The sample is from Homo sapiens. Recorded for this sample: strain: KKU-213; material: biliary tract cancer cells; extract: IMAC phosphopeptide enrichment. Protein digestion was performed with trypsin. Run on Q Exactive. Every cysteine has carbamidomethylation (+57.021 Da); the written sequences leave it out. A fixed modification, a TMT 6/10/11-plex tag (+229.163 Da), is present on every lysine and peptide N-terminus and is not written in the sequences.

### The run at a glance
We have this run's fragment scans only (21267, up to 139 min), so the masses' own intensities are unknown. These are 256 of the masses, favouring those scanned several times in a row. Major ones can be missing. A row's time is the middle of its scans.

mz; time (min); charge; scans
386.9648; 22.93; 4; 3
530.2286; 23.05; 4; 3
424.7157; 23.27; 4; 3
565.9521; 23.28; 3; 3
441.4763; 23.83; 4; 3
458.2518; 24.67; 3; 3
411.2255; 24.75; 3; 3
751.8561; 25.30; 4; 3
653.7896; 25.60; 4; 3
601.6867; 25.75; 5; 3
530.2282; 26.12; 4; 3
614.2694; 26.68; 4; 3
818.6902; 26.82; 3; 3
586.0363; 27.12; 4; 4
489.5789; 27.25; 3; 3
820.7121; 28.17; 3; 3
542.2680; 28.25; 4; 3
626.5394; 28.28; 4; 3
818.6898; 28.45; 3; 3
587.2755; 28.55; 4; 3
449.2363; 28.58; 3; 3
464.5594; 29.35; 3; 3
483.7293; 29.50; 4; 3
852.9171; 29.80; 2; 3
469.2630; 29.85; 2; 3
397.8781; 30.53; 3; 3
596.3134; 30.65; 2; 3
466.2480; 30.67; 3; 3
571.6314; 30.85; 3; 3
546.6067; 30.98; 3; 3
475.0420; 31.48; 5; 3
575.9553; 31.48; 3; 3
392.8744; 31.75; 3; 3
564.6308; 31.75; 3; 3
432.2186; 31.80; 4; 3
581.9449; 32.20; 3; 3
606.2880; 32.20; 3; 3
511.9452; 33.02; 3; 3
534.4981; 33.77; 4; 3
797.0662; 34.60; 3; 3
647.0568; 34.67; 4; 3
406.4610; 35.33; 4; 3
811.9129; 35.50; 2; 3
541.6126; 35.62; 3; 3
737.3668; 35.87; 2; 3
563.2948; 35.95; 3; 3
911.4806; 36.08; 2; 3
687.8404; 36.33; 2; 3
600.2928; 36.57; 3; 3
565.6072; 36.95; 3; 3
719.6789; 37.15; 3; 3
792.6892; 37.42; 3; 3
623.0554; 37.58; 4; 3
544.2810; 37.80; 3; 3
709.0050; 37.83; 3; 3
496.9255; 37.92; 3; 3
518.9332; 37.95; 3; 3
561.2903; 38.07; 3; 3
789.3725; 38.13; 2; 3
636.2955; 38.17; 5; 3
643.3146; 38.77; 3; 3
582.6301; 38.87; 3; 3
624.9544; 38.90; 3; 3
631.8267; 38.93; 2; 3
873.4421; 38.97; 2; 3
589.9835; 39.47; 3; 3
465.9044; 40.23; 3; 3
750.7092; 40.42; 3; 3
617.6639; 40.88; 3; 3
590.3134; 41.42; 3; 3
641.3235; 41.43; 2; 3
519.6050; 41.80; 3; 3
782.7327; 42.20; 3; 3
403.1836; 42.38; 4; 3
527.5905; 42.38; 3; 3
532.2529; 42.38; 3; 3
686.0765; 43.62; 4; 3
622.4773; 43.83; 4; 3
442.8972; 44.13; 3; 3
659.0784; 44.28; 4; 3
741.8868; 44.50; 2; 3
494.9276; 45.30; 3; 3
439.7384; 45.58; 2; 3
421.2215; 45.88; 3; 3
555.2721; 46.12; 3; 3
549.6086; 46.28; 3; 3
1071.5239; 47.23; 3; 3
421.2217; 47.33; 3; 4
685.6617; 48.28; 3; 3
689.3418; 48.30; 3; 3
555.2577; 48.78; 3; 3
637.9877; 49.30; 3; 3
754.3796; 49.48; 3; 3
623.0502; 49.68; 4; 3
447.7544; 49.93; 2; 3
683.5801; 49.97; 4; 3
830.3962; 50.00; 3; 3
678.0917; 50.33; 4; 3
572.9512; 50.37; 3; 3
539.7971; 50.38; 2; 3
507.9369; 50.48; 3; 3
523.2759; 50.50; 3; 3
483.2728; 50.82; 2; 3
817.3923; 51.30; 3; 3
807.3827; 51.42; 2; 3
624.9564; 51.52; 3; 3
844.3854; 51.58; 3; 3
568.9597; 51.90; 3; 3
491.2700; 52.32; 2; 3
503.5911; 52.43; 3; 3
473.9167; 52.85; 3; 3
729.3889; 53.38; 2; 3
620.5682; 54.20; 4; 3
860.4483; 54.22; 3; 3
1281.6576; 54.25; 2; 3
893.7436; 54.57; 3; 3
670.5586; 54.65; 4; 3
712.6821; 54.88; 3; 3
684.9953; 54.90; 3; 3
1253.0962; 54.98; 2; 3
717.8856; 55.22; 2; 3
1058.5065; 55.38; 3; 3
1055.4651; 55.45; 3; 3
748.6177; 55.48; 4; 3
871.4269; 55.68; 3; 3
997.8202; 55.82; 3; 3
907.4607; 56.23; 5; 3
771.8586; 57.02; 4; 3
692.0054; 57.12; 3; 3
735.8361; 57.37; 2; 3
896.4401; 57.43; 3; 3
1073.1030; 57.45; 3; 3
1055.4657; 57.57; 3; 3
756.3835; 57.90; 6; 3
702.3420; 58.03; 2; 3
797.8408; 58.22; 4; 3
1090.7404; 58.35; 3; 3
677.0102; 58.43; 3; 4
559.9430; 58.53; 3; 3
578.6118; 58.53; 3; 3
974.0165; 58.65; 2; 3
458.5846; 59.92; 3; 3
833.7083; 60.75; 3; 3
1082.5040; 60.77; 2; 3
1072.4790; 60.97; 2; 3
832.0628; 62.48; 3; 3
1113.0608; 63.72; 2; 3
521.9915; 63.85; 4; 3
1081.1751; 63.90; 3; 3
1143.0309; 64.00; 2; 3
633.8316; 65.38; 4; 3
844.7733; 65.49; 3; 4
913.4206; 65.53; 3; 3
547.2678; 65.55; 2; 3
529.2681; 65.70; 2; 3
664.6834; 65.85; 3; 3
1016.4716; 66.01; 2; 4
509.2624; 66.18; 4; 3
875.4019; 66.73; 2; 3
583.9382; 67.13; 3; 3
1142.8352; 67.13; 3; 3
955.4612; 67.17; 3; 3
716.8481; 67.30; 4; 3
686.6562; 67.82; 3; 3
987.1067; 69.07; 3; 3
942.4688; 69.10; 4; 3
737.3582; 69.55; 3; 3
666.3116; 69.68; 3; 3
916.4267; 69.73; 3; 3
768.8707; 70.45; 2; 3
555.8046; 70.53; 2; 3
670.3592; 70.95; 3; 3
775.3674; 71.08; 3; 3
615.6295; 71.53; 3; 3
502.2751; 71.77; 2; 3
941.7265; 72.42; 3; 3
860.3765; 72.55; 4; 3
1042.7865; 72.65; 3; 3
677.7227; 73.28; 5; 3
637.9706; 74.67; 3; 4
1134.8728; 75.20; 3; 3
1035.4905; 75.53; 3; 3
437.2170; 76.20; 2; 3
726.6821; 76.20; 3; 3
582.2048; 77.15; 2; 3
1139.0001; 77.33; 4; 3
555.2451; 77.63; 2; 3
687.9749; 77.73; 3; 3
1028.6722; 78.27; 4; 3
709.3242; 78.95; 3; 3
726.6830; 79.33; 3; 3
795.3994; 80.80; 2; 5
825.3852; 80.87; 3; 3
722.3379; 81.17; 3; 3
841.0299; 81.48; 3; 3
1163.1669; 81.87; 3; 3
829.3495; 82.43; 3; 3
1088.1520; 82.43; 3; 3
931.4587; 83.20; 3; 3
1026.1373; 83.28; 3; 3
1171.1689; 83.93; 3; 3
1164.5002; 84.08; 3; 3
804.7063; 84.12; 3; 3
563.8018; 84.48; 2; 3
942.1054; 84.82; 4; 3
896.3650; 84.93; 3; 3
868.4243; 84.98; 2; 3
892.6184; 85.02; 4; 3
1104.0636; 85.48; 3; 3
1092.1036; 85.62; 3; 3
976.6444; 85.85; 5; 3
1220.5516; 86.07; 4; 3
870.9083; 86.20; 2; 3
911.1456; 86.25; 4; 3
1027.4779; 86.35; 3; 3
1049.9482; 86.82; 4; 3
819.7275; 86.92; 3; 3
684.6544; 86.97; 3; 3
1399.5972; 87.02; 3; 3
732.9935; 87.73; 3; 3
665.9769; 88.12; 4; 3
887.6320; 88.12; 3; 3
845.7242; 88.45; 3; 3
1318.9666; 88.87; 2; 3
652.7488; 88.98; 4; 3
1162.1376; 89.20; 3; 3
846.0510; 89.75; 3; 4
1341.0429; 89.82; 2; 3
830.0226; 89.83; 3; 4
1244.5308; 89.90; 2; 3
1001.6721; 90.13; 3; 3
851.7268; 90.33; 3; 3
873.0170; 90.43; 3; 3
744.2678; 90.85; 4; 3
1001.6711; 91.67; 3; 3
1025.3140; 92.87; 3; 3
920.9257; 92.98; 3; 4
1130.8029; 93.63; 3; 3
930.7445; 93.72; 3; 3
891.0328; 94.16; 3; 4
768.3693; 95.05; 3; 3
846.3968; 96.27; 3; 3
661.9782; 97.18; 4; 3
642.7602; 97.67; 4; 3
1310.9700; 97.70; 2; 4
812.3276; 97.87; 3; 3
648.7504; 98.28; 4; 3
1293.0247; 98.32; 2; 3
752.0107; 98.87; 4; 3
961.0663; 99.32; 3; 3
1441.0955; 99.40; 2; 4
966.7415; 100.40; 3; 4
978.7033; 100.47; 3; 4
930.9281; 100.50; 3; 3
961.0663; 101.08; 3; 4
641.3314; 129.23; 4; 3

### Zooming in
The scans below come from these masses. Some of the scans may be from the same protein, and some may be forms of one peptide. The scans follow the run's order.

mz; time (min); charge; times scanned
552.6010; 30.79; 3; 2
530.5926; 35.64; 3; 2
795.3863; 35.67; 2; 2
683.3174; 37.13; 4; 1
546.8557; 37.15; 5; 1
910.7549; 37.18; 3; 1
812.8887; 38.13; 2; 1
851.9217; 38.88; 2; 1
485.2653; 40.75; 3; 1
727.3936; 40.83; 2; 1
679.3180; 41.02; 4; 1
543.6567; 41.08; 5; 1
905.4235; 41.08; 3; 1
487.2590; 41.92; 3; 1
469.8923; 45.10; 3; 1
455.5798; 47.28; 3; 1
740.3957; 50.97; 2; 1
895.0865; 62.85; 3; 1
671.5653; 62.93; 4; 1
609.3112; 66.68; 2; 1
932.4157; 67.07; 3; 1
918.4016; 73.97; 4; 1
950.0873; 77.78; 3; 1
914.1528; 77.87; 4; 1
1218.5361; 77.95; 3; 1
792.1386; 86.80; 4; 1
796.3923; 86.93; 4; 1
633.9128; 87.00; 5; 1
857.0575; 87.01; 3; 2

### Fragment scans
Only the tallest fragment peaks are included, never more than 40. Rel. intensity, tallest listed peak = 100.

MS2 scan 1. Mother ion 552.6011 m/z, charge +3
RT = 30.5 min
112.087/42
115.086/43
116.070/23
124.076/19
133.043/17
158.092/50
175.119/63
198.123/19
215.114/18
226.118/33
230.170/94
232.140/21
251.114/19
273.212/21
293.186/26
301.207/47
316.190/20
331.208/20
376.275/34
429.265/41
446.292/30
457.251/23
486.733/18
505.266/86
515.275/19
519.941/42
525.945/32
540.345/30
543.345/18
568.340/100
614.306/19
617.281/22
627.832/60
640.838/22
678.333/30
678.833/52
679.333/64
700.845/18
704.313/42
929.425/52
Matched peaks: 175.119 y(1) +R, 232.140 y(2) +G, 331.208 y(3) +V, 301.207 b(1) +A, 429.265 b(2) +Q, 293.186 b(3) 2+ +R, 158.092 y(1)-NH3, 215.114 y(2)-NH3, 568.340 b(3)-NH3, 614.306 b(9)-H3PO4 2+, 704.313 b(10)-NH3 2+, 273.212 a(1), 519.941 prec-H3PO4 3+, 112.087 immonium R-NH3, 133.043 immonium C(cam), 230.170 whole tag
Sequences that fit:
1. AQRPQSCTS(ph)VGR: 50%
2. AQRPQSCT(ph)SVGR: 30%
3. AQRPQS(ph)CTSVGR: 20%

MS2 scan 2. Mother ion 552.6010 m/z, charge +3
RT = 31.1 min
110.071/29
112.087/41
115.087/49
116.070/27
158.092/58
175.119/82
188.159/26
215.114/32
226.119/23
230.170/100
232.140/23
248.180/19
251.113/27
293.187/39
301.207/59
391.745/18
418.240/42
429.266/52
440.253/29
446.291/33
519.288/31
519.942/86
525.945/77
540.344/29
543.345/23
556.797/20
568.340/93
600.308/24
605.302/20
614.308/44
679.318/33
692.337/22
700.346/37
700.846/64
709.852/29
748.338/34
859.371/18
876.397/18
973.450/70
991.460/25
Matched peaks: 175.119 y(1) +R, 232.140 y(2) +G, 418.240 y(4) +SV, 519.288 y(5) +T, 679.318 y(6) +C, 301.207 b(1) +A, 429.266 b(2) +Q, 293.187 b(3) 2+ +R, 158.092 y(1)-NH3, 215.114 y(2)-NH3, 748.338 y(7)-H3PO4, 876.397 y(8)-H3PO4, 973.450 y(9)-H3PO4, 568.340 b(3)-NH3, 440.253 b(6)-H3PO4 2+, 614.308 b(9)-H3PO4 2+, 519.942 prec-H3PO4 3+, 226.119 internal-PQ, 112.087 immonium R-NH3, 230.170 whole tag
Sequences that fit:
1. AQRPQS(ph)CTSVGR: 99%

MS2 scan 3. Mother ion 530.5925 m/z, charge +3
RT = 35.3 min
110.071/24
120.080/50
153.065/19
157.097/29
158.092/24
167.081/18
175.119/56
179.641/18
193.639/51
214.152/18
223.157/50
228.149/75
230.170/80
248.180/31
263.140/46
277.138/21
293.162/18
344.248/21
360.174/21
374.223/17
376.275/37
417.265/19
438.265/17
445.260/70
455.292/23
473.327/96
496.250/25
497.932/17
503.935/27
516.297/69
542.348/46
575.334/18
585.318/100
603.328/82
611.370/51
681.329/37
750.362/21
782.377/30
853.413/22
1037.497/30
Matched peaks: 175.119 y(1) +R, 496.250 y(4) +SSF, 681.329 y(6) +GQ, 782.377 y(7) +T, 853.413 y(8) +A, 1037.497 y(10) +PS, 193.639 b(1) 2+ +R, 277.138 b(2) 2+ +S(ph), 158.092 y(1)-NH3, 455.292 b(2)-H3PO4, 228.149 b(2)-H3PO4 2+, 360.174 b(4)-H2O 2+, 497.932 prec-H3PO4 3+, 120.080 immonium F, 230.170 whole tag
Sequences that fit:
1. RS(ph)PSATGQSSFR: 99%

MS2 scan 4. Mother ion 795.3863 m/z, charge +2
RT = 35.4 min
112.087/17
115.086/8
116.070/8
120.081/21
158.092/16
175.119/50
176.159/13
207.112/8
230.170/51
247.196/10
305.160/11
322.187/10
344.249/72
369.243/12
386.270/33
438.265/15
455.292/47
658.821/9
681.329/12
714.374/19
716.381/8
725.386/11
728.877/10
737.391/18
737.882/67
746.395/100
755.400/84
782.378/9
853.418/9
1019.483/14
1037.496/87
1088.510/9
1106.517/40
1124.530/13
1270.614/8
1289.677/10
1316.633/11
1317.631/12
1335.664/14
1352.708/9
The same neutral mass as scan 3, in a different charge state and at about the same time. Recurring here: that scan's y(1), y(6), y(7), y(8) and y(10).
Matched peaks: 175.119 y(1) +R, 322.187 y(2) +F, 681.329 y(6), 782.378 y(7) +T, 853.418 y(8) +A, 1037.496 y(10) +PS, 386.270 b(1) +R, 158.092 y(1)-NH3, 305.160 y(2)-NH3, 1019.483 y(10)-H2O, 1106.517 y(11)-H3PO4, 455.292 b(2)-H3PO4, 746.395 prec-H3PO4 2+, 112.087 immonium R-NH3, 120.081 immonium F, 230.170 whole tag
Sequences that fit:
1. RS(ph)PSATGQSSFR: 98%

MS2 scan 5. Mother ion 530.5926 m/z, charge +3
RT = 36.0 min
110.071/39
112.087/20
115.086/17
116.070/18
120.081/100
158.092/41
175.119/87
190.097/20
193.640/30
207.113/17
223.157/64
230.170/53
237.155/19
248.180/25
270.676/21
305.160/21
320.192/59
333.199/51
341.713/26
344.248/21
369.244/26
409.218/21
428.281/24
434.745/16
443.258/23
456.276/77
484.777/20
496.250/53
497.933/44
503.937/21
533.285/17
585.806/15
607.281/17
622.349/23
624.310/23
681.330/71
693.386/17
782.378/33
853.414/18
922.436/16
The same precursor as scan 3. A modification may sit on another residue here, which would move the fragments between the two sites. Shared peaks include scan 3's b(1) 2+, y(1), y(4), y(6), y(7) and y(8).
Matched peaks: 175.119 y(1) +R, 409.218 y(3) +SF, 496.250 y(4) +S, 624.310 y(5) +Q, 681.330 y(6) +G, 782.378 y(7) +T, 853.414 y(8) +A, 193.640 b(1) 2+ +R, 237.155 b(2) 2+ +S, 158.092 y(1)-NH3, 305.160 y(2)-NH3, 607.281 y(5)-NH3, 922.436 y(9)-H3PO4, 456.276 b(2)-NH3, 320.192 b(4)-H3PO4 2+, 434.745 b(7)-H3PO4 2+, 585.806 b(10)-H3PO4 2+, 497.933 prec-H3PO4 3+, 112.087 immonium R-NH3, 120.081 immonium F, 230.170 whole tag
Sequences that fit:
1. RSPS(ph)ATGQSSFR: 98%

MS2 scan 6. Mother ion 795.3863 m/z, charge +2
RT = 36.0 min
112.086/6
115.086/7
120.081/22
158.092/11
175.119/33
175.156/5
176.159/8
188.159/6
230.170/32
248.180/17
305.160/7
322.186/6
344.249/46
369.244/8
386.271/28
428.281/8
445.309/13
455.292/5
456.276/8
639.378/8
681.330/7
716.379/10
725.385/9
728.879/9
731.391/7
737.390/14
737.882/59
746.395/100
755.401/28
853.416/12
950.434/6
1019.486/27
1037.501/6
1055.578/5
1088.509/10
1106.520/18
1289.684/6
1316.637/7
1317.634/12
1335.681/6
The same precursor as scan 4. Recurring here: that scan's b(1), y(1), y(2), y(6), y(8) and y(10).
Matched peaks: 175.119 y(1) +R, 322.186 y(2) +F, 681.330 y(6), 853.416 y(8) +AT, 1037.501 y(10) +PS, 386.271 b(1) +R, 158.092 y(1)-NH3, 305.160 y(2)-NH3, 1019.486 y(10)-H2O, 1106.520 y(11)-H3PO4, 455.292 b(2)-H3PO4, 639.378 b(4)-H3PO4, 746.395 prec-H3PO4 2+, 112.086 immonium R-NH3, 120.081 immonium F, 230.170 whole tag
Sequences that fit:
1. RS(ph)PSATGQSSFR: 60%
2. RSPS(ph)ATGQSSFR: 35%

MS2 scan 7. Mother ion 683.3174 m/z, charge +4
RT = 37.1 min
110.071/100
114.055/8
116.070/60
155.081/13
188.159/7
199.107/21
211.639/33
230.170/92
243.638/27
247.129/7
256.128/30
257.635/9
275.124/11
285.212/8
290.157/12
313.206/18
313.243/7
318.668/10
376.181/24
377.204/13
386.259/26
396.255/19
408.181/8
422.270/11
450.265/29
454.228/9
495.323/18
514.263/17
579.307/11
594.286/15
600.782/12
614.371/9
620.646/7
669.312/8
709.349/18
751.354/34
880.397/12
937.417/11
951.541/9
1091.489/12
Matched peaks: 116.070 y(1) +P, 377.204 b(1) +M(ox), 514.263 b(2) +H, 257.635 b(2) 2+, 408.181 b(5) 2+ +EGD, 199.107 y(2)-H3PO4, 256.128 y(3)-H3PO4, 709.349 y(8)-H3PO4, 450.265 b(2)-CH4SO, 579.307 b(3)-CH4SO, 751.354 b(5)-CH4SO, 880.397 b(6)-CH4SO, 937.417 b(7)-CH4SO, 1091.489 b(9)-CH4SO, 454.228 internal-PGLGE, 110.071 immonium H, 230.170 whole tag
Sequences that fit:
1. M(ox)HEGDEGPGHHHKPGLGEGT(ph)P: 90%

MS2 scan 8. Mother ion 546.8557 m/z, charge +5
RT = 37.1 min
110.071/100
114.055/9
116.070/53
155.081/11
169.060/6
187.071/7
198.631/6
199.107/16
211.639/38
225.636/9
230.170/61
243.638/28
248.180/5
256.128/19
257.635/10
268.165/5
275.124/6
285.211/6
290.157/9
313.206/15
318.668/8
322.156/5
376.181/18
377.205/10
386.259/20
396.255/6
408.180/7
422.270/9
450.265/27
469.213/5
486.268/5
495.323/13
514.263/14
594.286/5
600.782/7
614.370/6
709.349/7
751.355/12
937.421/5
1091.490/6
Same neutral mass as scan 7, at another charge and at about the same time. The peaks in common include scan 7's b(1), b(2), b(2) 2+, b(5) 2+ and y(1).
Matched peaks: 116.070 y(1) +P, 377.205 b(1) +M(ox), 514.263 b(2) +H, 257.635 b(2) 2+, 322.156 b(3) 2+ +E, 408.180 b(5) 2+ +GD, 199.107 y(2)-H3PO4, 256.128 y(3)-H3PO4, 709.349 y(8)-H3PO4, 450.265 b(2)-CH4SO, 751.355 b(5)-CH4SO, 937.421 b(7)-CH4SO, 1091.490 b(9)-CH4SO, 486.268 a(2), 155.081 internal-GP, 169.060 internal-EG-H2O, 187.071 internal-EG, 268.165 internal-PGL, 275.124 internal-HH, 495.323 internal-HK, 110.071 immonium H, 230.170 whole tag
Sequences that fit:
1. M(ox)HEGDEGPGHHHKPGLGEGT(ph)P: 90%

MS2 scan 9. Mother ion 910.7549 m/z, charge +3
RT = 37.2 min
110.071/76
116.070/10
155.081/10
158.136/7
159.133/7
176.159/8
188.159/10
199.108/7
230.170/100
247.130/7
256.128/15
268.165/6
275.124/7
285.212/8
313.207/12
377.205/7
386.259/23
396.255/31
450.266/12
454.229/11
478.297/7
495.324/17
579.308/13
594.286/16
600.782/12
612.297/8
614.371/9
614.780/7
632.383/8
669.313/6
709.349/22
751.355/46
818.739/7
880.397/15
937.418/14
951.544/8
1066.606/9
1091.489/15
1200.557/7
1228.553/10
Matched peaks: 116.070 y(1) +P, 377.205 b(1) +M(ox), 199.108 y(2)-H3PO4, 256.128 y(3)-H3PO4, 612.297 y(7)-H3PO4, 709.349 y(8)-H3PO4, 1066.606 y(9)-H3PO4, 450.266 b(2)-CH4SO, 579.308 b(3)-CH4SO, 751.355 b(5)-CH4SO, 880.397 b(6)-CH4SO, 937.418 b(7)-CH4SO, 1091.489 b(9)-CH4SO, 1228.553 b(10)-CH4SO, 268.165 internal-PGL, 454.229 internal-PGLGE, 632.383 internal-HHK, 110.071 immonium H, 230.170 whole tag
Sequences that fit:
1. M(ox)HEGDEGPGHHHKPGLGEGT(ph)P: 90%

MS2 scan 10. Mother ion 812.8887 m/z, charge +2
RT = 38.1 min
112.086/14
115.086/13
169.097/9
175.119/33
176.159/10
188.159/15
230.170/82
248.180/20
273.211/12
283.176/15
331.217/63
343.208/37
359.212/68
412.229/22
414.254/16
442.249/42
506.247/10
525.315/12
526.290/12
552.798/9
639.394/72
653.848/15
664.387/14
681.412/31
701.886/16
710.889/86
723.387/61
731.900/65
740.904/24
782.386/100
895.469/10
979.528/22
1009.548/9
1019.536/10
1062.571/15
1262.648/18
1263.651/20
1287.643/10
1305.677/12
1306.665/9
Matched peaks: 175.119 y(1) +R, 343.208 y(3) +PA, 359.212 b(1) +E, 506.247 b(2) +M(ox), 412.229 y(4)-H3PO4, 681.412 y(6)-H3PO4, 442.249 b(2)-CH4SO, 782.386 b(5)-CH4SO, 895.469 b(6)-CH4SO, 331.217 a(1), 112.086 immonium R-NH3, 230.170 whole tag
Sequences that fit:
1. EM(ox)PQDLRS(ph)PAR: 99%

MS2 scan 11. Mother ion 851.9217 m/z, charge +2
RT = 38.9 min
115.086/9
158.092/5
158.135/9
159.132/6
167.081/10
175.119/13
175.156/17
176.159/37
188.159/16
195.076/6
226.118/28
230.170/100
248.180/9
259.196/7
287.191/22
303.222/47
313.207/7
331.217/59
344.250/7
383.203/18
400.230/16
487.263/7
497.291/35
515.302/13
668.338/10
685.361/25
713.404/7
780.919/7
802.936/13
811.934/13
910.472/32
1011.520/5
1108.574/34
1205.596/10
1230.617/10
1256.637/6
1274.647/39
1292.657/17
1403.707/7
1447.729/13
Matched peaks: 175.119 y(1) +R, 400.230 y(3) +PQ, 487.263 y(4) +S, 685.361 y(6) +PT, 910.472 y(8) +PQ, 1011.520 y(9) +T, 1108.574 y(10) +P, 331.217 b(1) +T, 158.092 y(1)-NH3, 383.203 y(3)-NH3, 668.338 y(6)-NH3, 1274.647 y(12)-H3PO4, 497.291 b(3)-H3PO4, 303.222 a(1), 802.936 prec-H3PO4 2+, 226.118 internal-PQ, 230.170 whole tag
Sequences that fit:
1. TPS(ph)PTPQPTSPQR: 90%

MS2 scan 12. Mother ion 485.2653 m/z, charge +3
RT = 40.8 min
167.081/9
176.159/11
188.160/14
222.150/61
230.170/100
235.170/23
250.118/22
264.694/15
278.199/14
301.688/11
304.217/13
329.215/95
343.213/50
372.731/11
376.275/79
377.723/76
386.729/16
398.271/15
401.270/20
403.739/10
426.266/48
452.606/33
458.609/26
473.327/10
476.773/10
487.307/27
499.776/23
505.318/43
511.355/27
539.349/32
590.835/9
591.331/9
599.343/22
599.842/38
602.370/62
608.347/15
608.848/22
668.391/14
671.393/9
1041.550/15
Matched peaks: 376.275 y(1) +K, 505.318 y(2) +E, 602.370 y(3) +P, 301.688 y(3) 2+, 222.150 b(2) 2+ +GR, 343.213 b(4) 2+ +IE, 487.307 y(2)-H2O, 671.393 y(4)-H3PO4, 426.266 b(2)-NH3, 539.349 b(3)-NH3, 668.391 b(4)-NH3, 377.723 b(5)-H3PO4 2+, 452.606 prec-H3PO4 3+, 230.170 whole tag
Sequences that fit:
1. GRIES(ph)PEK: 99%

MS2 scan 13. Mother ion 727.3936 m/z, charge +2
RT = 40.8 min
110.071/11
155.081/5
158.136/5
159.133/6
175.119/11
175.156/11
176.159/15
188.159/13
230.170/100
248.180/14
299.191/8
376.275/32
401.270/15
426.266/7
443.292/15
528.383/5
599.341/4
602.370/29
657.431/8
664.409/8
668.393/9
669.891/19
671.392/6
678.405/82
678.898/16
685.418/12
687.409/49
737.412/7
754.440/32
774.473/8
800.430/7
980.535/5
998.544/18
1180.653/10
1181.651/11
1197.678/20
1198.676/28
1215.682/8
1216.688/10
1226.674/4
Matched peaks: 376.275 y(1) +K, 602.370 y(3) +PE, 443.292 b(2) +GR, 685.418 b(4) +IE, 671.392 y(4)-H3PO4, 800.430 y(5)-H3PO4, 426.266 b(2)-NH3, 668.393 b(4)-NH3, 754.440 b(5)-H3PO4, 980.535 b(7)-H3PO4, 528.383 a(3), 678.405 prec-H3PO4 2+, 230.170 whole tag
Sequences that fit:
1. GRIES(ph)PEK: 99%

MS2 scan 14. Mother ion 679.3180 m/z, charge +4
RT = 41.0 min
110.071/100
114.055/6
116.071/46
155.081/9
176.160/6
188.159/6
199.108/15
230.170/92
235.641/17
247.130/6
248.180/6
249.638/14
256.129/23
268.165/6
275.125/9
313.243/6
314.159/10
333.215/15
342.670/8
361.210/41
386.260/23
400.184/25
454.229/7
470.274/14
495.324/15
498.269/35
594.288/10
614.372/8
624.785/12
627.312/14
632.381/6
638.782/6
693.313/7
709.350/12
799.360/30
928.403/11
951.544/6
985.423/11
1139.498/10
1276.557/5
Relative to scan 7, this peptide measures about 16.00 Da lighter. Shared peaks include that scan's y(1). Moved by the same mass, divided by the ion's charge: that scan's b(1) to 361.210, b(2) to 498.269, b(2) 2+ to 249.638, b(5) 2+ to 400.184.
Matched peaks: 116.071 y(1) +P, 361.210 b(1) +M, 498.269 b(2) +H, 249.638 b(2) 2+, 627.312 b(3) +E, 314.159 b(3) 2+, 342.670 b(4) 2+ +G, 799.360 b(5) +D, 400.184 b(5) 2+, 928.403 b(6) +E, 985.423 b(7) +G, 1139.498 b(9) +PG, 1276.557 b(10) +H, 638.782 b(10) 2+, 199.108 y(2)-H3PO4, 256.129 y(3)-H3PO4, 709.350 y(8)-H3PO4, 333.215 a(1), 470.274 a(2), 155.081 internal-GP, 247.130 internal-HH-CO, 268.165 internal-PGL, 275.125 internal-HH, 454.229 internal-PGLGE, 495.324 internal-HK, 632.381 internal-HHK, 110.071 immonium H, 230.170 whole tag
Sequences that fit:
1. MHEGDEGPGHHHKPGLGEGT(ph)P: 99%

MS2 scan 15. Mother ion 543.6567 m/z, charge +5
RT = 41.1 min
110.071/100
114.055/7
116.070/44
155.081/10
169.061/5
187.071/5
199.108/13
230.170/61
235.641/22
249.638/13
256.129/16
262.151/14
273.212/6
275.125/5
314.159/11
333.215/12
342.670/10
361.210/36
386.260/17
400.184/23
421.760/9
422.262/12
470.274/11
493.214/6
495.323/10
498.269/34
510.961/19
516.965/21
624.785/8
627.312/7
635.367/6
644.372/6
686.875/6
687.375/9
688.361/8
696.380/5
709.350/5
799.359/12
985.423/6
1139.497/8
Same neutral mass as scan 14, at another charge and at about the same time. The peaks in common include scan 14's b(3), b(3) 2+, b(4) 2+, b(5), b(5) 2+, b(7), b(9) and y(1).
Matched peaks: 116.070 y(1) +P, 361.210 b(1) +M, 498.269 b(2) +H, 249.638 b(2) 2+, 627.312 b(3) +E, 314.159 b(3) 2+, 342.670 b(4) 2+ +G, 799.359 b(5) +D, 400.184 b(5) 2+, 985.423 b(7) +EG, 493.214 b(7) 2+, 1139.497 b(9) +PG, 199.108 y(2)-H3PO4, 256.129 y(3)-H3PO4, 709.350 y(8)-H3PO4, 333.215 a(1), 470.274 a(2), 155.081 internal-GP, 169.061 internal-EG-H2O, 187.071 internal-EG, 275.125 internal-HH, 495.323 internal-HK, 110.071 immonium H, 230.170 whole tag
Sequences that fit:
1. MHEGDEGPGHHHKPGLGEGT(ph)P: 99%

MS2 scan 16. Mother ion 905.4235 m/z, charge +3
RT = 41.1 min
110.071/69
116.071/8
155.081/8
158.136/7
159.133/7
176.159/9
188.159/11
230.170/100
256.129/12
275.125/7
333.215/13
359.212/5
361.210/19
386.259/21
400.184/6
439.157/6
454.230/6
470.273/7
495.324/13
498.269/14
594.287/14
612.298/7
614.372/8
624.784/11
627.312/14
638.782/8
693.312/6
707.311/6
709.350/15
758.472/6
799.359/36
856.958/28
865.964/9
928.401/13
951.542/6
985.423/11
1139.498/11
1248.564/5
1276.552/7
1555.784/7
Same neutral mass as scan 15, at another charge and at about the same time. Shared peaks include that scan's b(1), b(2), b(3), b(5), b(5) 2+, b(7), b(9) and y(1).
Matched peaks: 116.071 y(1) +P, 361.210 b(1) +M, 498.269 b(2) +H, 627.312 b(3) +E, 799.359 b(5) +GD, 400.184 b(5) 2+, 928.401 b(6) +E, 985.423 b(7) +G, 1139.498 b(9) +PG, 1276.552 b(10) +H, 638.782 b(10) 2+, 707.311 b(11) 2+ +H, 256.129 y(3)-H3PO4, 612.298 y(7)-H3PO4, 709.350 y(8)-H3PO4, 333.215 a(1), 470.273 a(2), 1248.564 a(10), 155.081 internal-GP, 275.125 internal-HH, 439.157 internal-HEGD, 454.230 internal-PGLGE, 495.324 internal-HK, 110.071 immonium H, 230.170 whole tag
Sequences that fit:
1. MHEGDEGPGHHHKPGLGEGT(ph)P: 99%

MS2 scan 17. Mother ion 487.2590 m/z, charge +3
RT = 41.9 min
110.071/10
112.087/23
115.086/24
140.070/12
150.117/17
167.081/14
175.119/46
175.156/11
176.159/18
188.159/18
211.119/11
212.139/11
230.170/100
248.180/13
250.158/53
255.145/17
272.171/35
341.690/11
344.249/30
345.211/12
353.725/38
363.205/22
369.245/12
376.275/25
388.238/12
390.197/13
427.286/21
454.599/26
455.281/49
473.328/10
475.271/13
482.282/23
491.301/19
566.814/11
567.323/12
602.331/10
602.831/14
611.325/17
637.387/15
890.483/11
Matched peaks: 175.119 y(1) +R, 272.171 y(2) +P, 250.158 y(4) 2+ +AR, 363.205 y(6) 2+ +PE, 455.281 b(2) +PQ, 255.145 y(2)-NH3, 482.282 y(4)-NH3, 611.325 y(5)-NH3, 637.387 b(4)-H3PO4, 427.286 a(2), 454.599 prec-H3PO4 3+, 112.087 immonium R-NH3, 230.170 whole tag
Sequences that fit:
1. PQLS(ph)PEARPR: 99%

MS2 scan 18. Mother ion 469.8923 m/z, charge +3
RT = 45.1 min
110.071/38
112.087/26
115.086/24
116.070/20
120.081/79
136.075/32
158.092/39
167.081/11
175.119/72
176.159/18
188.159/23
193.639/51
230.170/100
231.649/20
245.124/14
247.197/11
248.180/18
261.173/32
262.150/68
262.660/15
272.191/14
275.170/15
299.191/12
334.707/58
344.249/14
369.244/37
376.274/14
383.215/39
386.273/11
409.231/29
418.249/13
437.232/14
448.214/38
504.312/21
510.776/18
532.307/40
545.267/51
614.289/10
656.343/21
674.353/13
Matched peaks: 175.119 y(1) +R, 262.150 y(2) +S, 448.214 y(4) +GE, 545.267 y(5) +P, 386.273 b(1) +R, 193.639 b(1) 2+, 275.170 b(2) 2+ +Y, 158.092 y(1)-NH3, 245.124 y(2)-NH3, 614.289 y(6)-H3PO4, 532.307 b(2)-NH3, 383.215 b(4)-H3PO4 2+, 437.232 prec-H3PO4 3+, 112.087 immonium R-NH3, 120.081 immonium F, 136.075 immonium Y, 230.170 whole tag
Sequences that fit:
1. RYFS(ph)PGESR: 99%

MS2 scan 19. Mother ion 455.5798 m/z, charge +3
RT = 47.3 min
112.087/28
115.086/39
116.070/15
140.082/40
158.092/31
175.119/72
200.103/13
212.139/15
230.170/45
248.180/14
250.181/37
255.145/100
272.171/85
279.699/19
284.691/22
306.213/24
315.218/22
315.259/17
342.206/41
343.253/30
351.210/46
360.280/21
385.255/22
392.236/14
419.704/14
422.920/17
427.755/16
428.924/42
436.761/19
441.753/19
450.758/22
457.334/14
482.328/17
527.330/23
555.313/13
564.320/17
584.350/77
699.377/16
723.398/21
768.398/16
Matched peaks: 175.119 y(1) +R, 272.171 y(2) +P, 385.255 y(3) +I, 527.330 y(5) +AA, 584.350 y(6) +G, 699.377 y(7) +D, 343.253 b(1) +L, 250.181 b(2) 2+ +R, 419.704 b(5) 2+ +S(ph)DG, 158.092 y(1)-NH3, 255.145 y(2)-NH3, 768.398 y(8)-H3PO4, 482.328 b(2)-NH3, 284.691 b(3)-H3PO4 2+, 342.206 b(4)-H3PO4 2+, 441.753 b(7)-H3PO4 2+, 315.259 a(1), 422.920 prec-H3PO4 3+, 200.103 internal-GAA, 112.087 immonium R-NH3, 230.170 whole tag
Sequences that fit:
1. LRS(ph)DGAAIPR: 99%

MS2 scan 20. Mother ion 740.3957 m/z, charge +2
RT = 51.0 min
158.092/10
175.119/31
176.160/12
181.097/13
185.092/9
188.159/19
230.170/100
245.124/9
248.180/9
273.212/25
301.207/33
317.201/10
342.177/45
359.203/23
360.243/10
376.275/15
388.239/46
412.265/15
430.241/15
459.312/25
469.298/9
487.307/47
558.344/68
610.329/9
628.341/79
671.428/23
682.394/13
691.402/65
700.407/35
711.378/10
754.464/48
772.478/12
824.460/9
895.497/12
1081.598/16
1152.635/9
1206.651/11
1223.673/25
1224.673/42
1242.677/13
Matched peaks: 175.119 y(1) +R, 359.203 y(3) +PS, 430.241 y(4) +A, 628.341 y(6) +PT, 301.207 b(1) +A, 388.239 b(2) +S, 487.307 b(3) +V, 558.344 b(4) +A, 671.428 b(5) +L, 158.092 y(1)-NH3, 245.124 y(2)-NH3, 342.177 y(3)-NH3, 610.329 y(6)-H2O, 711.378 y(7)-H3PO4, 824.460 y(8)-H3PO4, 895.497 y(9)-H3PO4, 1081.598 y(11)-H3PO4, 469.298 b(3)-H2O, 754.464 b(6)-H3PO4, 273.212 a(1), 360.243 a(2), 459.312 a(3), 691.402 prec-H3PO4 2+, 185.092 internal-PS, 230.170 whole tag
Sequences that fit:
1. ASVALT(ph)PTAPSR: 95%

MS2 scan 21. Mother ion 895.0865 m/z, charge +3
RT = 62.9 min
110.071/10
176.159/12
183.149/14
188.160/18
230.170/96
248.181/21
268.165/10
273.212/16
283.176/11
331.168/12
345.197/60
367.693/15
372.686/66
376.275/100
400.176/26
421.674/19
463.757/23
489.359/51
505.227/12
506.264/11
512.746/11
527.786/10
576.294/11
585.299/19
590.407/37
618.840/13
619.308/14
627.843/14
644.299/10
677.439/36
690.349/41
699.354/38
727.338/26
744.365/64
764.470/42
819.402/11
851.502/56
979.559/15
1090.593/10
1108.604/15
Matched peaks: 376.275 y(1) +K, 489.359 y(2) +L, 590.407 y(3) +T, 677.439 y(4) +S, 764.470 y(5) +S, 851.502 y(6) +S, 979.559 y(7) +Q, 1108.604 y(8) +E, 345.197 b(1) +D, 505.227 b(2) +C, 331.168 b(3) 2+ +R, 421.674 b(4) 2+ +T(ph), 1090.593 y(8)-H2O, 644.299 b(3)-NH3, 744.365 b(4)-H3PO4, 372.686 b(4)-H3PO4 2+, 506.264 b(7)-H3PO4 2+, 268.165 internal-PLG, 230.170 whole tag
Sequences that fit:
1. DCRT(ph)PLGAS(ph)LDEQSSSTLK: 90%
2. DCRT(ph)PLGASLDEQS(ph)SSTLK: 10%

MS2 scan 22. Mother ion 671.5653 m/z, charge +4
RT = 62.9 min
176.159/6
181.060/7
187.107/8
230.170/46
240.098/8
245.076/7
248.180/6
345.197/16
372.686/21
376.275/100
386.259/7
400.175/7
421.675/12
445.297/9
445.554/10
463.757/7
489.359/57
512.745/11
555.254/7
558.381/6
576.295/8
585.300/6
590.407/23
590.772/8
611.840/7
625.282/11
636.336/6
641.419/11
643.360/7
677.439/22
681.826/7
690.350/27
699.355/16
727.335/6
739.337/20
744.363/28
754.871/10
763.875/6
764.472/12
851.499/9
The same neutral mass as scan 21, in a different charge state and at about the same time. Shared peaks include that scan's b(1), b(4) 2+, y(1), y(2), y(3), y(4), y(5) and y(6).
Matched peaks: 376.275 y(1) +K, 489.359 y(2) +L, 590.407 y(3) +T, 677.439 y(4) +S, 764.472 y(5) +S, 851.499 y(6) +S, 345.197 b(1) +D, 421.675 b(4) 2+ +CRT(ph), 555.254 b(7) 2+ +PLG, 590.772 b(8) 2+ +A, 744.363 b(4)-H3PO4, 372.686 b(4)-H3PO4 2+, 625.282 b(9)-H3PO4 2+, 681.826 b(10)-H3PO4 2+, 739.337 b(11)-H3PO4 2+, 245.076 internal-DE, 230.170 whole tag
Sequences that fit:
1. DCRT(ph)PLGAS(ph)LDEQSSSTLK: 70%
2. DCRT(ph)PLGASLDEQS(ph)SSTLK: 20%

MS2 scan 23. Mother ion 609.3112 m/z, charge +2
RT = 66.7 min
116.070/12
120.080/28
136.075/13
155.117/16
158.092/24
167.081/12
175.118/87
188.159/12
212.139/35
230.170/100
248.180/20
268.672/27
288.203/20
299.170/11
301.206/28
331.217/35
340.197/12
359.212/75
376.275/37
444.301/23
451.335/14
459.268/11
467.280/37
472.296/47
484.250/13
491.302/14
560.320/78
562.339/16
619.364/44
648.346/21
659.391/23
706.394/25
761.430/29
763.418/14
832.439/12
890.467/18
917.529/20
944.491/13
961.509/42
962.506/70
Matched peaks: 175.118 y(1) +R, 288.203 y(2) +L, 359.212 b(1) +E, 472.296 b(2) +I, 619.364 b(3) +F, 706.394 b(4) +S, 763.418 b(5) +G, 158.092 y(1)-NH3, 648.346 y(6)-H3PO4, 761.430 y(7)-H3PO4, 832.439 b(6)-H3PO4, 331.217 a(1), 444.301 a(2), 560.320 prec-H3PO4 2+, 120.080 immonium F, 230.170 whole tag
Sequences that fit:
1. EIFSGS(ph)LR: 99%

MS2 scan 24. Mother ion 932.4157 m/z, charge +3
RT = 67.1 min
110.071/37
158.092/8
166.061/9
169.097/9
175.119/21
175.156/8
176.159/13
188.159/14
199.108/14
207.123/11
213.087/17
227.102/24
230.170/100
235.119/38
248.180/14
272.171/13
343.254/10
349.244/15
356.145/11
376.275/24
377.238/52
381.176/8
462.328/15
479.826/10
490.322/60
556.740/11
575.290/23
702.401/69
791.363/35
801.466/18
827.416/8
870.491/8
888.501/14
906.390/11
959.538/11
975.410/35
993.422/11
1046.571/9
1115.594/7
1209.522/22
Matched peaks: 175.119 y(1) +R, 575.290 y(7), 791.363 y(9) +SE, 906.390 y(10) +D, 377.238 b(1) +F, 490.322 b(2) +L, 702.401 b(4) +PD, 801.466 b(5) +V, 888.501 b(6) +S, 959.538 b(7) +A, 1046.571 b(8) +S, 158.092 y(1)-NH3, 975.410 y(11)-H3PO4, 556.740 y(12)-H3PO4 2+, 1209.522 y(13)-H3PO4, 870.491 b(6)-H2O, 1115.594 b(9)-H2O, 349.244 a(1), 462.328 a(2), 199.108 internal-PE-CO, 207.123 internal-PH-CO, 213.087 internal-PD, 227.102 internal-PE, 235.119 internal-PH, 356.145 internal-PEE, 110.071 immonium H, 230.170 whole tag
Sequences that fit:
1. FLPDVSASSPEEPHS(ph)DSEGAGSGAR: 95%

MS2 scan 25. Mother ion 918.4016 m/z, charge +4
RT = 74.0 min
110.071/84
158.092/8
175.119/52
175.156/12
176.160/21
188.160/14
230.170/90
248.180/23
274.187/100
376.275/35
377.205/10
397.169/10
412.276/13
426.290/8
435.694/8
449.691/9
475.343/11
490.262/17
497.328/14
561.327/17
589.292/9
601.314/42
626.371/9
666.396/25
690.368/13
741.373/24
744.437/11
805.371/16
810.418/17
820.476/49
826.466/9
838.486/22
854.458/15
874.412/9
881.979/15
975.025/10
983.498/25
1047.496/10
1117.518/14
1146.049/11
Matched peaks: 175.119 y(1) +R, 274.187 y(2) +V, 490.262 y(4) +TD, 601.314 b(4), 805.371 b(6) +M(ox)G, 1047.496 b(8) +LE, 158.092 y(1)-NH3, 741.373 b(6)-CH4SO, 854.458 b(7)-CH4SO, 983.498 b(8)-CH4SO, 110.071 immonium H, 230.170 whole tag
Sequences that fit:
1. AGQDM(ox)GLEHGFEKPLDS(ph)AMS(ph)AEEDTDVR selected as M+1: 55%
2. anything else: 45%

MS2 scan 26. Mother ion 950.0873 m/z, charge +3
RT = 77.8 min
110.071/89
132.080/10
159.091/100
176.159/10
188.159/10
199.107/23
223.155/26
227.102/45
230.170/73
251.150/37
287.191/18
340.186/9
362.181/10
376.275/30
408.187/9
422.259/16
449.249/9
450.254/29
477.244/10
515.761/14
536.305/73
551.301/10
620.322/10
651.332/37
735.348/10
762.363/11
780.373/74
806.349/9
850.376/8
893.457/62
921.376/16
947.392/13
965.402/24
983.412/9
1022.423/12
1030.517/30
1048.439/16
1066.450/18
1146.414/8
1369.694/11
Matched peaks: 376.275 y(1) +K, 536.305 y(2) +C, 651.332 y(3) +D, 780.373 y(4) +E, 893.457 y(5) +L, 1030.517 y(6) +H, 515.761 y(6) 2+, 1369.694 y(9) +PEI, 287.191 b(1) +G, 450.254 b(2) +Y, 551.301 b(3) +T, 762.363 y(4)-H2O, 620.322 b(4)-H3PO4, 735.348 b(5)-H3PO4, 850.376 b(6)-H3PO4, 965.402 b(7)-H3PO4, 1066.450 b(8)-H3PO4, 1146.414 b(8)-H2O, 422.259 a(2), 199.107 internal-EP-CO, 223.155 internal-IH-CO, 227.102 internal-EP, 251.150 internal-IH, 340.186 internal-PEI, 477.244 internal-PEIH, 110.071 immonium H, 159.091 immonium W, 230.170 whole tag
Sequences that fit:
1. GYTS(ph)DDDTWEPEIHLEDCK: 95%

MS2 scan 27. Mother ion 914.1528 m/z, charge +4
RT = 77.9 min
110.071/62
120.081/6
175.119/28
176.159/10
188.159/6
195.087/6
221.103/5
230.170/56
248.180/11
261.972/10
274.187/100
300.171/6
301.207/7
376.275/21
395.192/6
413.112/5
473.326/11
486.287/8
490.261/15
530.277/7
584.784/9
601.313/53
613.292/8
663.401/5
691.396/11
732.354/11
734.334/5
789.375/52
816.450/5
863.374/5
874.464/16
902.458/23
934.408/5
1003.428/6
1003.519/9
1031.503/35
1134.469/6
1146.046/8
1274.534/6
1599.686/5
Matched peaks: 175.119 y(1) +R, 274.187 y(2) +V, 490.261 y(4) +TD, 734.334 y(6) +ED, 863.374 y(7) +E, 934.408 y(8) +A, 301.207 b(1) +A, 486.287 b(3) +GQ, 601.313 b(4) +D, 732.354 b(5) +M, 789.375 b(6) +G, 902.458 b(7) +L, 1031.503 b(8) +E, 584.784 b(9) 2+ +H, 613.292 b(10) 2+ +G, 1003.428 y(9)-H3PO4, 1134.469 y(10)-H3PO4, 1599.686 y(26)-H3PO4 2+, 874.464 a(7), 195.087 internal-HG, 691.396 internal-GFEK, 110.071 immonium H, 120.081 immonium F, 230.170 whole tag
Sequences that fit:
1. AGQDMGLEHGFEKPLDS(ph)AMS(ph)AEEDTDVR: 99%

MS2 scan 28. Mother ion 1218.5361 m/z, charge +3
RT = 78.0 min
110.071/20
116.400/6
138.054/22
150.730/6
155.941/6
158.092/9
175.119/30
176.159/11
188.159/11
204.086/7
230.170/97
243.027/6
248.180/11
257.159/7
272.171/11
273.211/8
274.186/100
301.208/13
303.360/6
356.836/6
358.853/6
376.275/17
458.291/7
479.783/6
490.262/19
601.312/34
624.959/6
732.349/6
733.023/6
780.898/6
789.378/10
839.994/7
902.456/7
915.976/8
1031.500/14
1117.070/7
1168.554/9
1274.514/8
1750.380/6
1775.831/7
Same neutral mass as scan 27, at another charge and at about the same time. Recurring here: that scan's b(4), b(5), b(6), b(7), b(8), y(1), y(2) and y(4).
Matched peaks: 175.119 y(1) +R, 274.186 y(2) +V, 490.262 y(4) +TD, 301.208 b(1) +A, 601.312 b(4) +GQD, 732.349 b(5) +M, 789.378 b(6) +G, 902.456 b(7) +L, 1031.500 b(8) +E, 1168.554 b(9) +H, 158.092 y(1)-NH3, 257.159 y(2)-NH3, 273.211 a(1), 458.291 a(3), 110.071 immonium H, 230.170 whole tag
Sequences that fit:
1. AGQDMGLEHGFEKPLDS(ph)AMS(ph)AEEDTDVR: 90%

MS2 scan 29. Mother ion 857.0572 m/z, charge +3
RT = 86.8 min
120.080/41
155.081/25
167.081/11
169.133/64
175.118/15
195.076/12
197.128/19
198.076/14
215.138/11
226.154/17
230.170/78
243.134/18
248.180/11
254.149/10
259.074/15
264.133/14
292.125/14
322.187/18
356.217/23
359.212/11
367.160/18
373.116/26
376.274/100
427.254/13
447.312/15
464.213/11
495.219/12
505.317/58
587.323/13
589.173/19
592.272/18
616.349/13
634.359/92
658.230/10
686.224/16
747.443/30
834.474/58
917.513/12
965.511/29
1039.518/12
Matched peaks: none
Sequences that fit: unknown

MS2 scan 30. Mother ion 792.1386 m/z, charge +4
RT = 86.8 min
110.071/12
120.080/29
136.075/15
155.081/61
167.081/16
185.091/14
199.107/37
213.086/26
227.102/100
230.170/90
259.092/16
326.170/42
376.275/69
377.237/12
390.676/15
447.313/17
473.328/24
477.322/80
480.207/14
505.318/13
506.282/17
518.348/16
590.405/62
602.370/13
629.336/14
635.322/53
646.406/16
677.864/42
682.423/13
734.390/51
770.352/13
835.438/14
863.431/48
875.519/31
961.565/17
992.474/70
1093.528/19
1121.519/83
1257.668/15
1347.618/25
Matched peaks: 376.275 y(1) +K, 477.322 y(2) +T, 590.405 y(3) +L, 875.519 y(6) +PGM, 377.237 b(1) +F, 506.282 b(2) +E, 635.322 b(3) +E, 734.390 b(4) +V, 863.431 b(5) +E, 992.474 b(6) +E, 1121.519 b(7) +E, 1347.618 b(9) +PE, 1257.668 y(10)-H3PO4, 629.336 y(10)-H3PO4 2+, 677.864 y(11)-H3PO4 2+, 835.438 a(5), 1093.528 a(7), 155.081 internal-PG, 167.081 internal-PS-H2O, 185.091 internal-PS, 199.107 internal-EP-CO, 227.102 internal-EP, 259.092 internal-EE, 326.170 internal-PEV, 120.080 immonium F, 230.170 whole tag
Sequences that fit:
1. FEEVEEEPEVIPGPPSES(ph)PGMLTK: 70%
2. FEEVEEEPEVIPGPPS(ph)ESPGMLTK: 30%

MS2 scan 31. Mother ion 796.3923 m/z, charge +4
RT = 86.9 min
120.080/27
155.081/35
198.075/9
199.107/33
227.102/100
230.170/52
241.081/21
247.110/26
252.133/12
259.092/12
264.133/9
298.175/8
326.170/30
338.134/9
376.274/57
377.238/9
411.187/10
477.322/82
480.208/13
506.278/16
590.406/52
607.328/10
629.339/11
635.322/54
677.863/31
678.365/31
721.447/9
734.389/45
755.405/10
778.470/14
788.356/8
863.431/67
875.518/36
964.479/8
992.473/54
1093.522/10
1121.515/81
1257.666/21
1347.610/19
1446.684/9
Matched peaks: 376.274 y(1) +K, 477.322 y(2) +T, 590.406 y(3) +L, 721.447 y(4) +M, 778.470 y(5) +G, 875.518 y(6) +P, 377.238 b(1) +F, 506.278 b(2) +E, 635.322 b(3) +E, 734.389 b(4) +V, 863.431 b(5) +E, 992.473 b(6) +E, 1121.515 b(7) +E, 1347.610 b(9) +PE, 1446.684 b(10) +V, 1257.666 y(10)-H3PO4, 629.339 y(10)-H3PO4 2+, 677.863 y(11)-H3PO4 2+, 607.328 a(3), 964.479 a(6), 1093.522 a(7), 155.081 internal-GP, 199.107 internal-EP-CO, 227.102 internal-EP, 241.081 internal-EE-H2O, 252.133 internal-GPP, 259.092 internal-EE, 326.170 internal-PEV, 120.080 immonium F, 230.170 whole tag, 678.365 y(11)-H3PO4 2+ 13C
Sequences that fit:
1. FEEVEEEPEVIP(ox)GPPS(ph)ESPGMLTK selected as M+1: 98%

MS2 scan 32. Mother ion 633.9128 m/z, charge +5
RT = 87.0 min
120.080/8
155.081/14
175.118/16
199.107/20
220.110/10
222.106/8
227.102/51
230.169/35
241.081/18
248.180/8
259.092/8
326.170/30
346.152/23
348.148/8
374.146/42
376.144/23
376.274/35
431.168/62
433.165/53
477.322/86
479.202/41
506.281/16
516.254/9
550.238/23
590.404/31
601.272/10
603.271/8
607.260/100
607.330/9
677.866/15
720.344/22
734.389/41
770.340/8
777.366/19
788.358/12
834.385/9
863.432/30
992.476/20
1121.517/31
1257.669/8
Matched peaks: 376.274 y(1) +K, 477.322 y(2) +T, 590.404 y(3) +L, 506.281 b(2) +FE, 734.389 b(4) +EV, 863.432 b(5) +E, 992.476 b(6) +E, 1121.517 b(7) +E, 1257.669 y(10)-H3PO4, 677.866 y(11)-H3PO4 2+, 607.330 a(3), 326.170 internal-PEV, 120.080 immonium F, 230.169 whole tag
Sequences that fit:
1. FEEVEEEPEVIPGPPSES(ph)PGMLTK: 70%
2. FEEVEEEPEVIPGPPS(ph)ESPGMLTK: 20%

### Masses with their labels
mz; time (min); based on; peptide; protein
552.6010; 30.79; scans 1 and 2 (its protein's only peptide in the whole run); AQRPQS(ph)CTSVGR; GTSE1 (rests on one peptide)
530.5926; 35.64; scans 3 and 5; RS(ph)PSATGQSSFR; MAST4
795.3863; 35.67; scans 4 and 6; RS(ph)PSATGQSSFR; MAST4
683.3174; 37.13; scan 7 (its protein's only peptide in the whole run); M(ox)HEGDEGPGHHHKPGLGEGT(ph)P; S100A9 (rests on one peptide)
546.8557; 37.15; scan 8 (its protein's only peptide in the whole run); M(ox)HEGDEGPGHHHKPGLGEGT(ph)P; S100A9 (rests on one peptide)
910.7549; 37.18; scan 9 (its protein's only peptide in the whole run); M(ox)HEGDEGPGHHHKPGLGEGT(ph)P; S100A9 (rests on one peptide)
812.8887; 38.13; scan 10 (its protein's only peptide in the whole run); EM(ox)PQDLRS(ph)PAR; SGTA (rests on one peptide)
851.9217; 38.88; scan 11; TPS(ph)PTPQPTSPQR; MAST4
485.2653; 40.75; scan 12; GRIES(ph)PEK; SRGAP3
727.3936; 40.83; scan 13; GRIES(ph)PEK; SRGAP3
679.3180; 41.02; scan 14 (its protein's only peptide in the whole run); MHEGDEGPGHHHKPGLGEGT(ph)P; S100A9 (rests on one peptide)
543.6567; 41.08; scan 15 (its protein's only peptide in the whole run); MHEGDEGPGHHHKPGLGEGT(ph)P; S100A9 (rests on one peptide)
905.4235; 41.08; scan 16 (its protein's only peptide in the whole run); MHEGDEGPGHHHKPGLGEGT(ph)P; S100A9 (rests on one peptide)
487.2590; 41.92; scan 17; PQLS(ph)PEARPR; a variant or close relative of SVIL
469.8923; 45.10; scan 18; RYFS(ph)PGESR; SVIL
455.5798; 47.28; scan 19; LRS(ph)DGAAIPR; SRGAP3
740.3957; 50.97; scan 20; ASVALT(ph)PTAPSR; ITPRID2
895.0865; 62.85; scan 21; DCRT(ph)PLGAS(ph)LDEQSSSTLK (site uncertain); ITPRID2
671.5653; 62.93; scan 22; DCRT(ph)PLGAS(ph)LDEQSSSTLK (site uncertain); ITPRID2
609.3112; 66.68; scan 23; EIFSGS(ph)LR; CRYBG3
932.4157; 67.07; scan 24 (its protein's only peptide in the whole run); FLPDVSASSPEEPHS(ph)DSEGAGSGAR; RETREG2 (rests on one peptide)
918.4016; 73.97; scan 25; AGQDM(ox)GLEHGFEKPLDS(ph)AMS(ph)AEEDTDVR selected as M+1 (uncertain); MPHOSPH8, if the peptide is right
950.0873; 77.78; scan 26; GYTS(ph)DDDTWEPEIHLEDCK; MPHOSPH8
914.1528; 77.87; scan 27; AGQDMGLEHGFEKPLDS(ph)AMS(ph)AEEDTDVR; MPHOSPH8
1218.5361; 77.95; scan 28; AGQDMGLEHGFEKPLDS(ph)AMS(ph)AEEDTDVR; MPHOSPH8
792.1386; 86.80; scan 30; FEEVEEEPEVIPGPPSES(ph)PGMLTK (site uncertain); PRPF3
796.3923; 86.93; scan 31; FEEVEEEPEVIP(ox)GPPS(ph)ESPGMLTK selected as M+1; PRPF3
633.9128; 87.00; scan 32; FEEVEEEPEVIPGPPSES(ph)PGMLTK (site uncertain); PRPF3
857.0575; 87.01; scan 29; unlabelled; -

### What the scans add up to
- Scans 3, 4, 5, 6 and 11: 2 peptides of Microtubule-associated serine/threonine-protein kinase 4 (MAST4, O15021). These scans cover residues 1382-1394 and 2439-2450 of its 2623 residues.
- Scans 12, 13 and 19: 2 peptides of SLIT-ROBO Rho GTPase-activating protein 3 (SRGAP3, O43295). These scans cover residues 856-865 and 904-911 of its 1099 residues.
- Scans 17 and 18: 2 peptides of Supervillin (SVIL, O95425) or of its close relatives.
- Scans 20, 21 and 22: 2 peptides of Protein ITPRID2 (ITPRID2, P28290). These scans cover residues 84-102 and 1151-1162 of its 1259 residues.
- Scans 26, 27 and 28: 2 peptides of M-phase phosphoprotein 8 (MPHOSPH8, Q99549). These scans cover residues 82-100 and 300-327 of its 860 residues. Scan 25 may belong here too.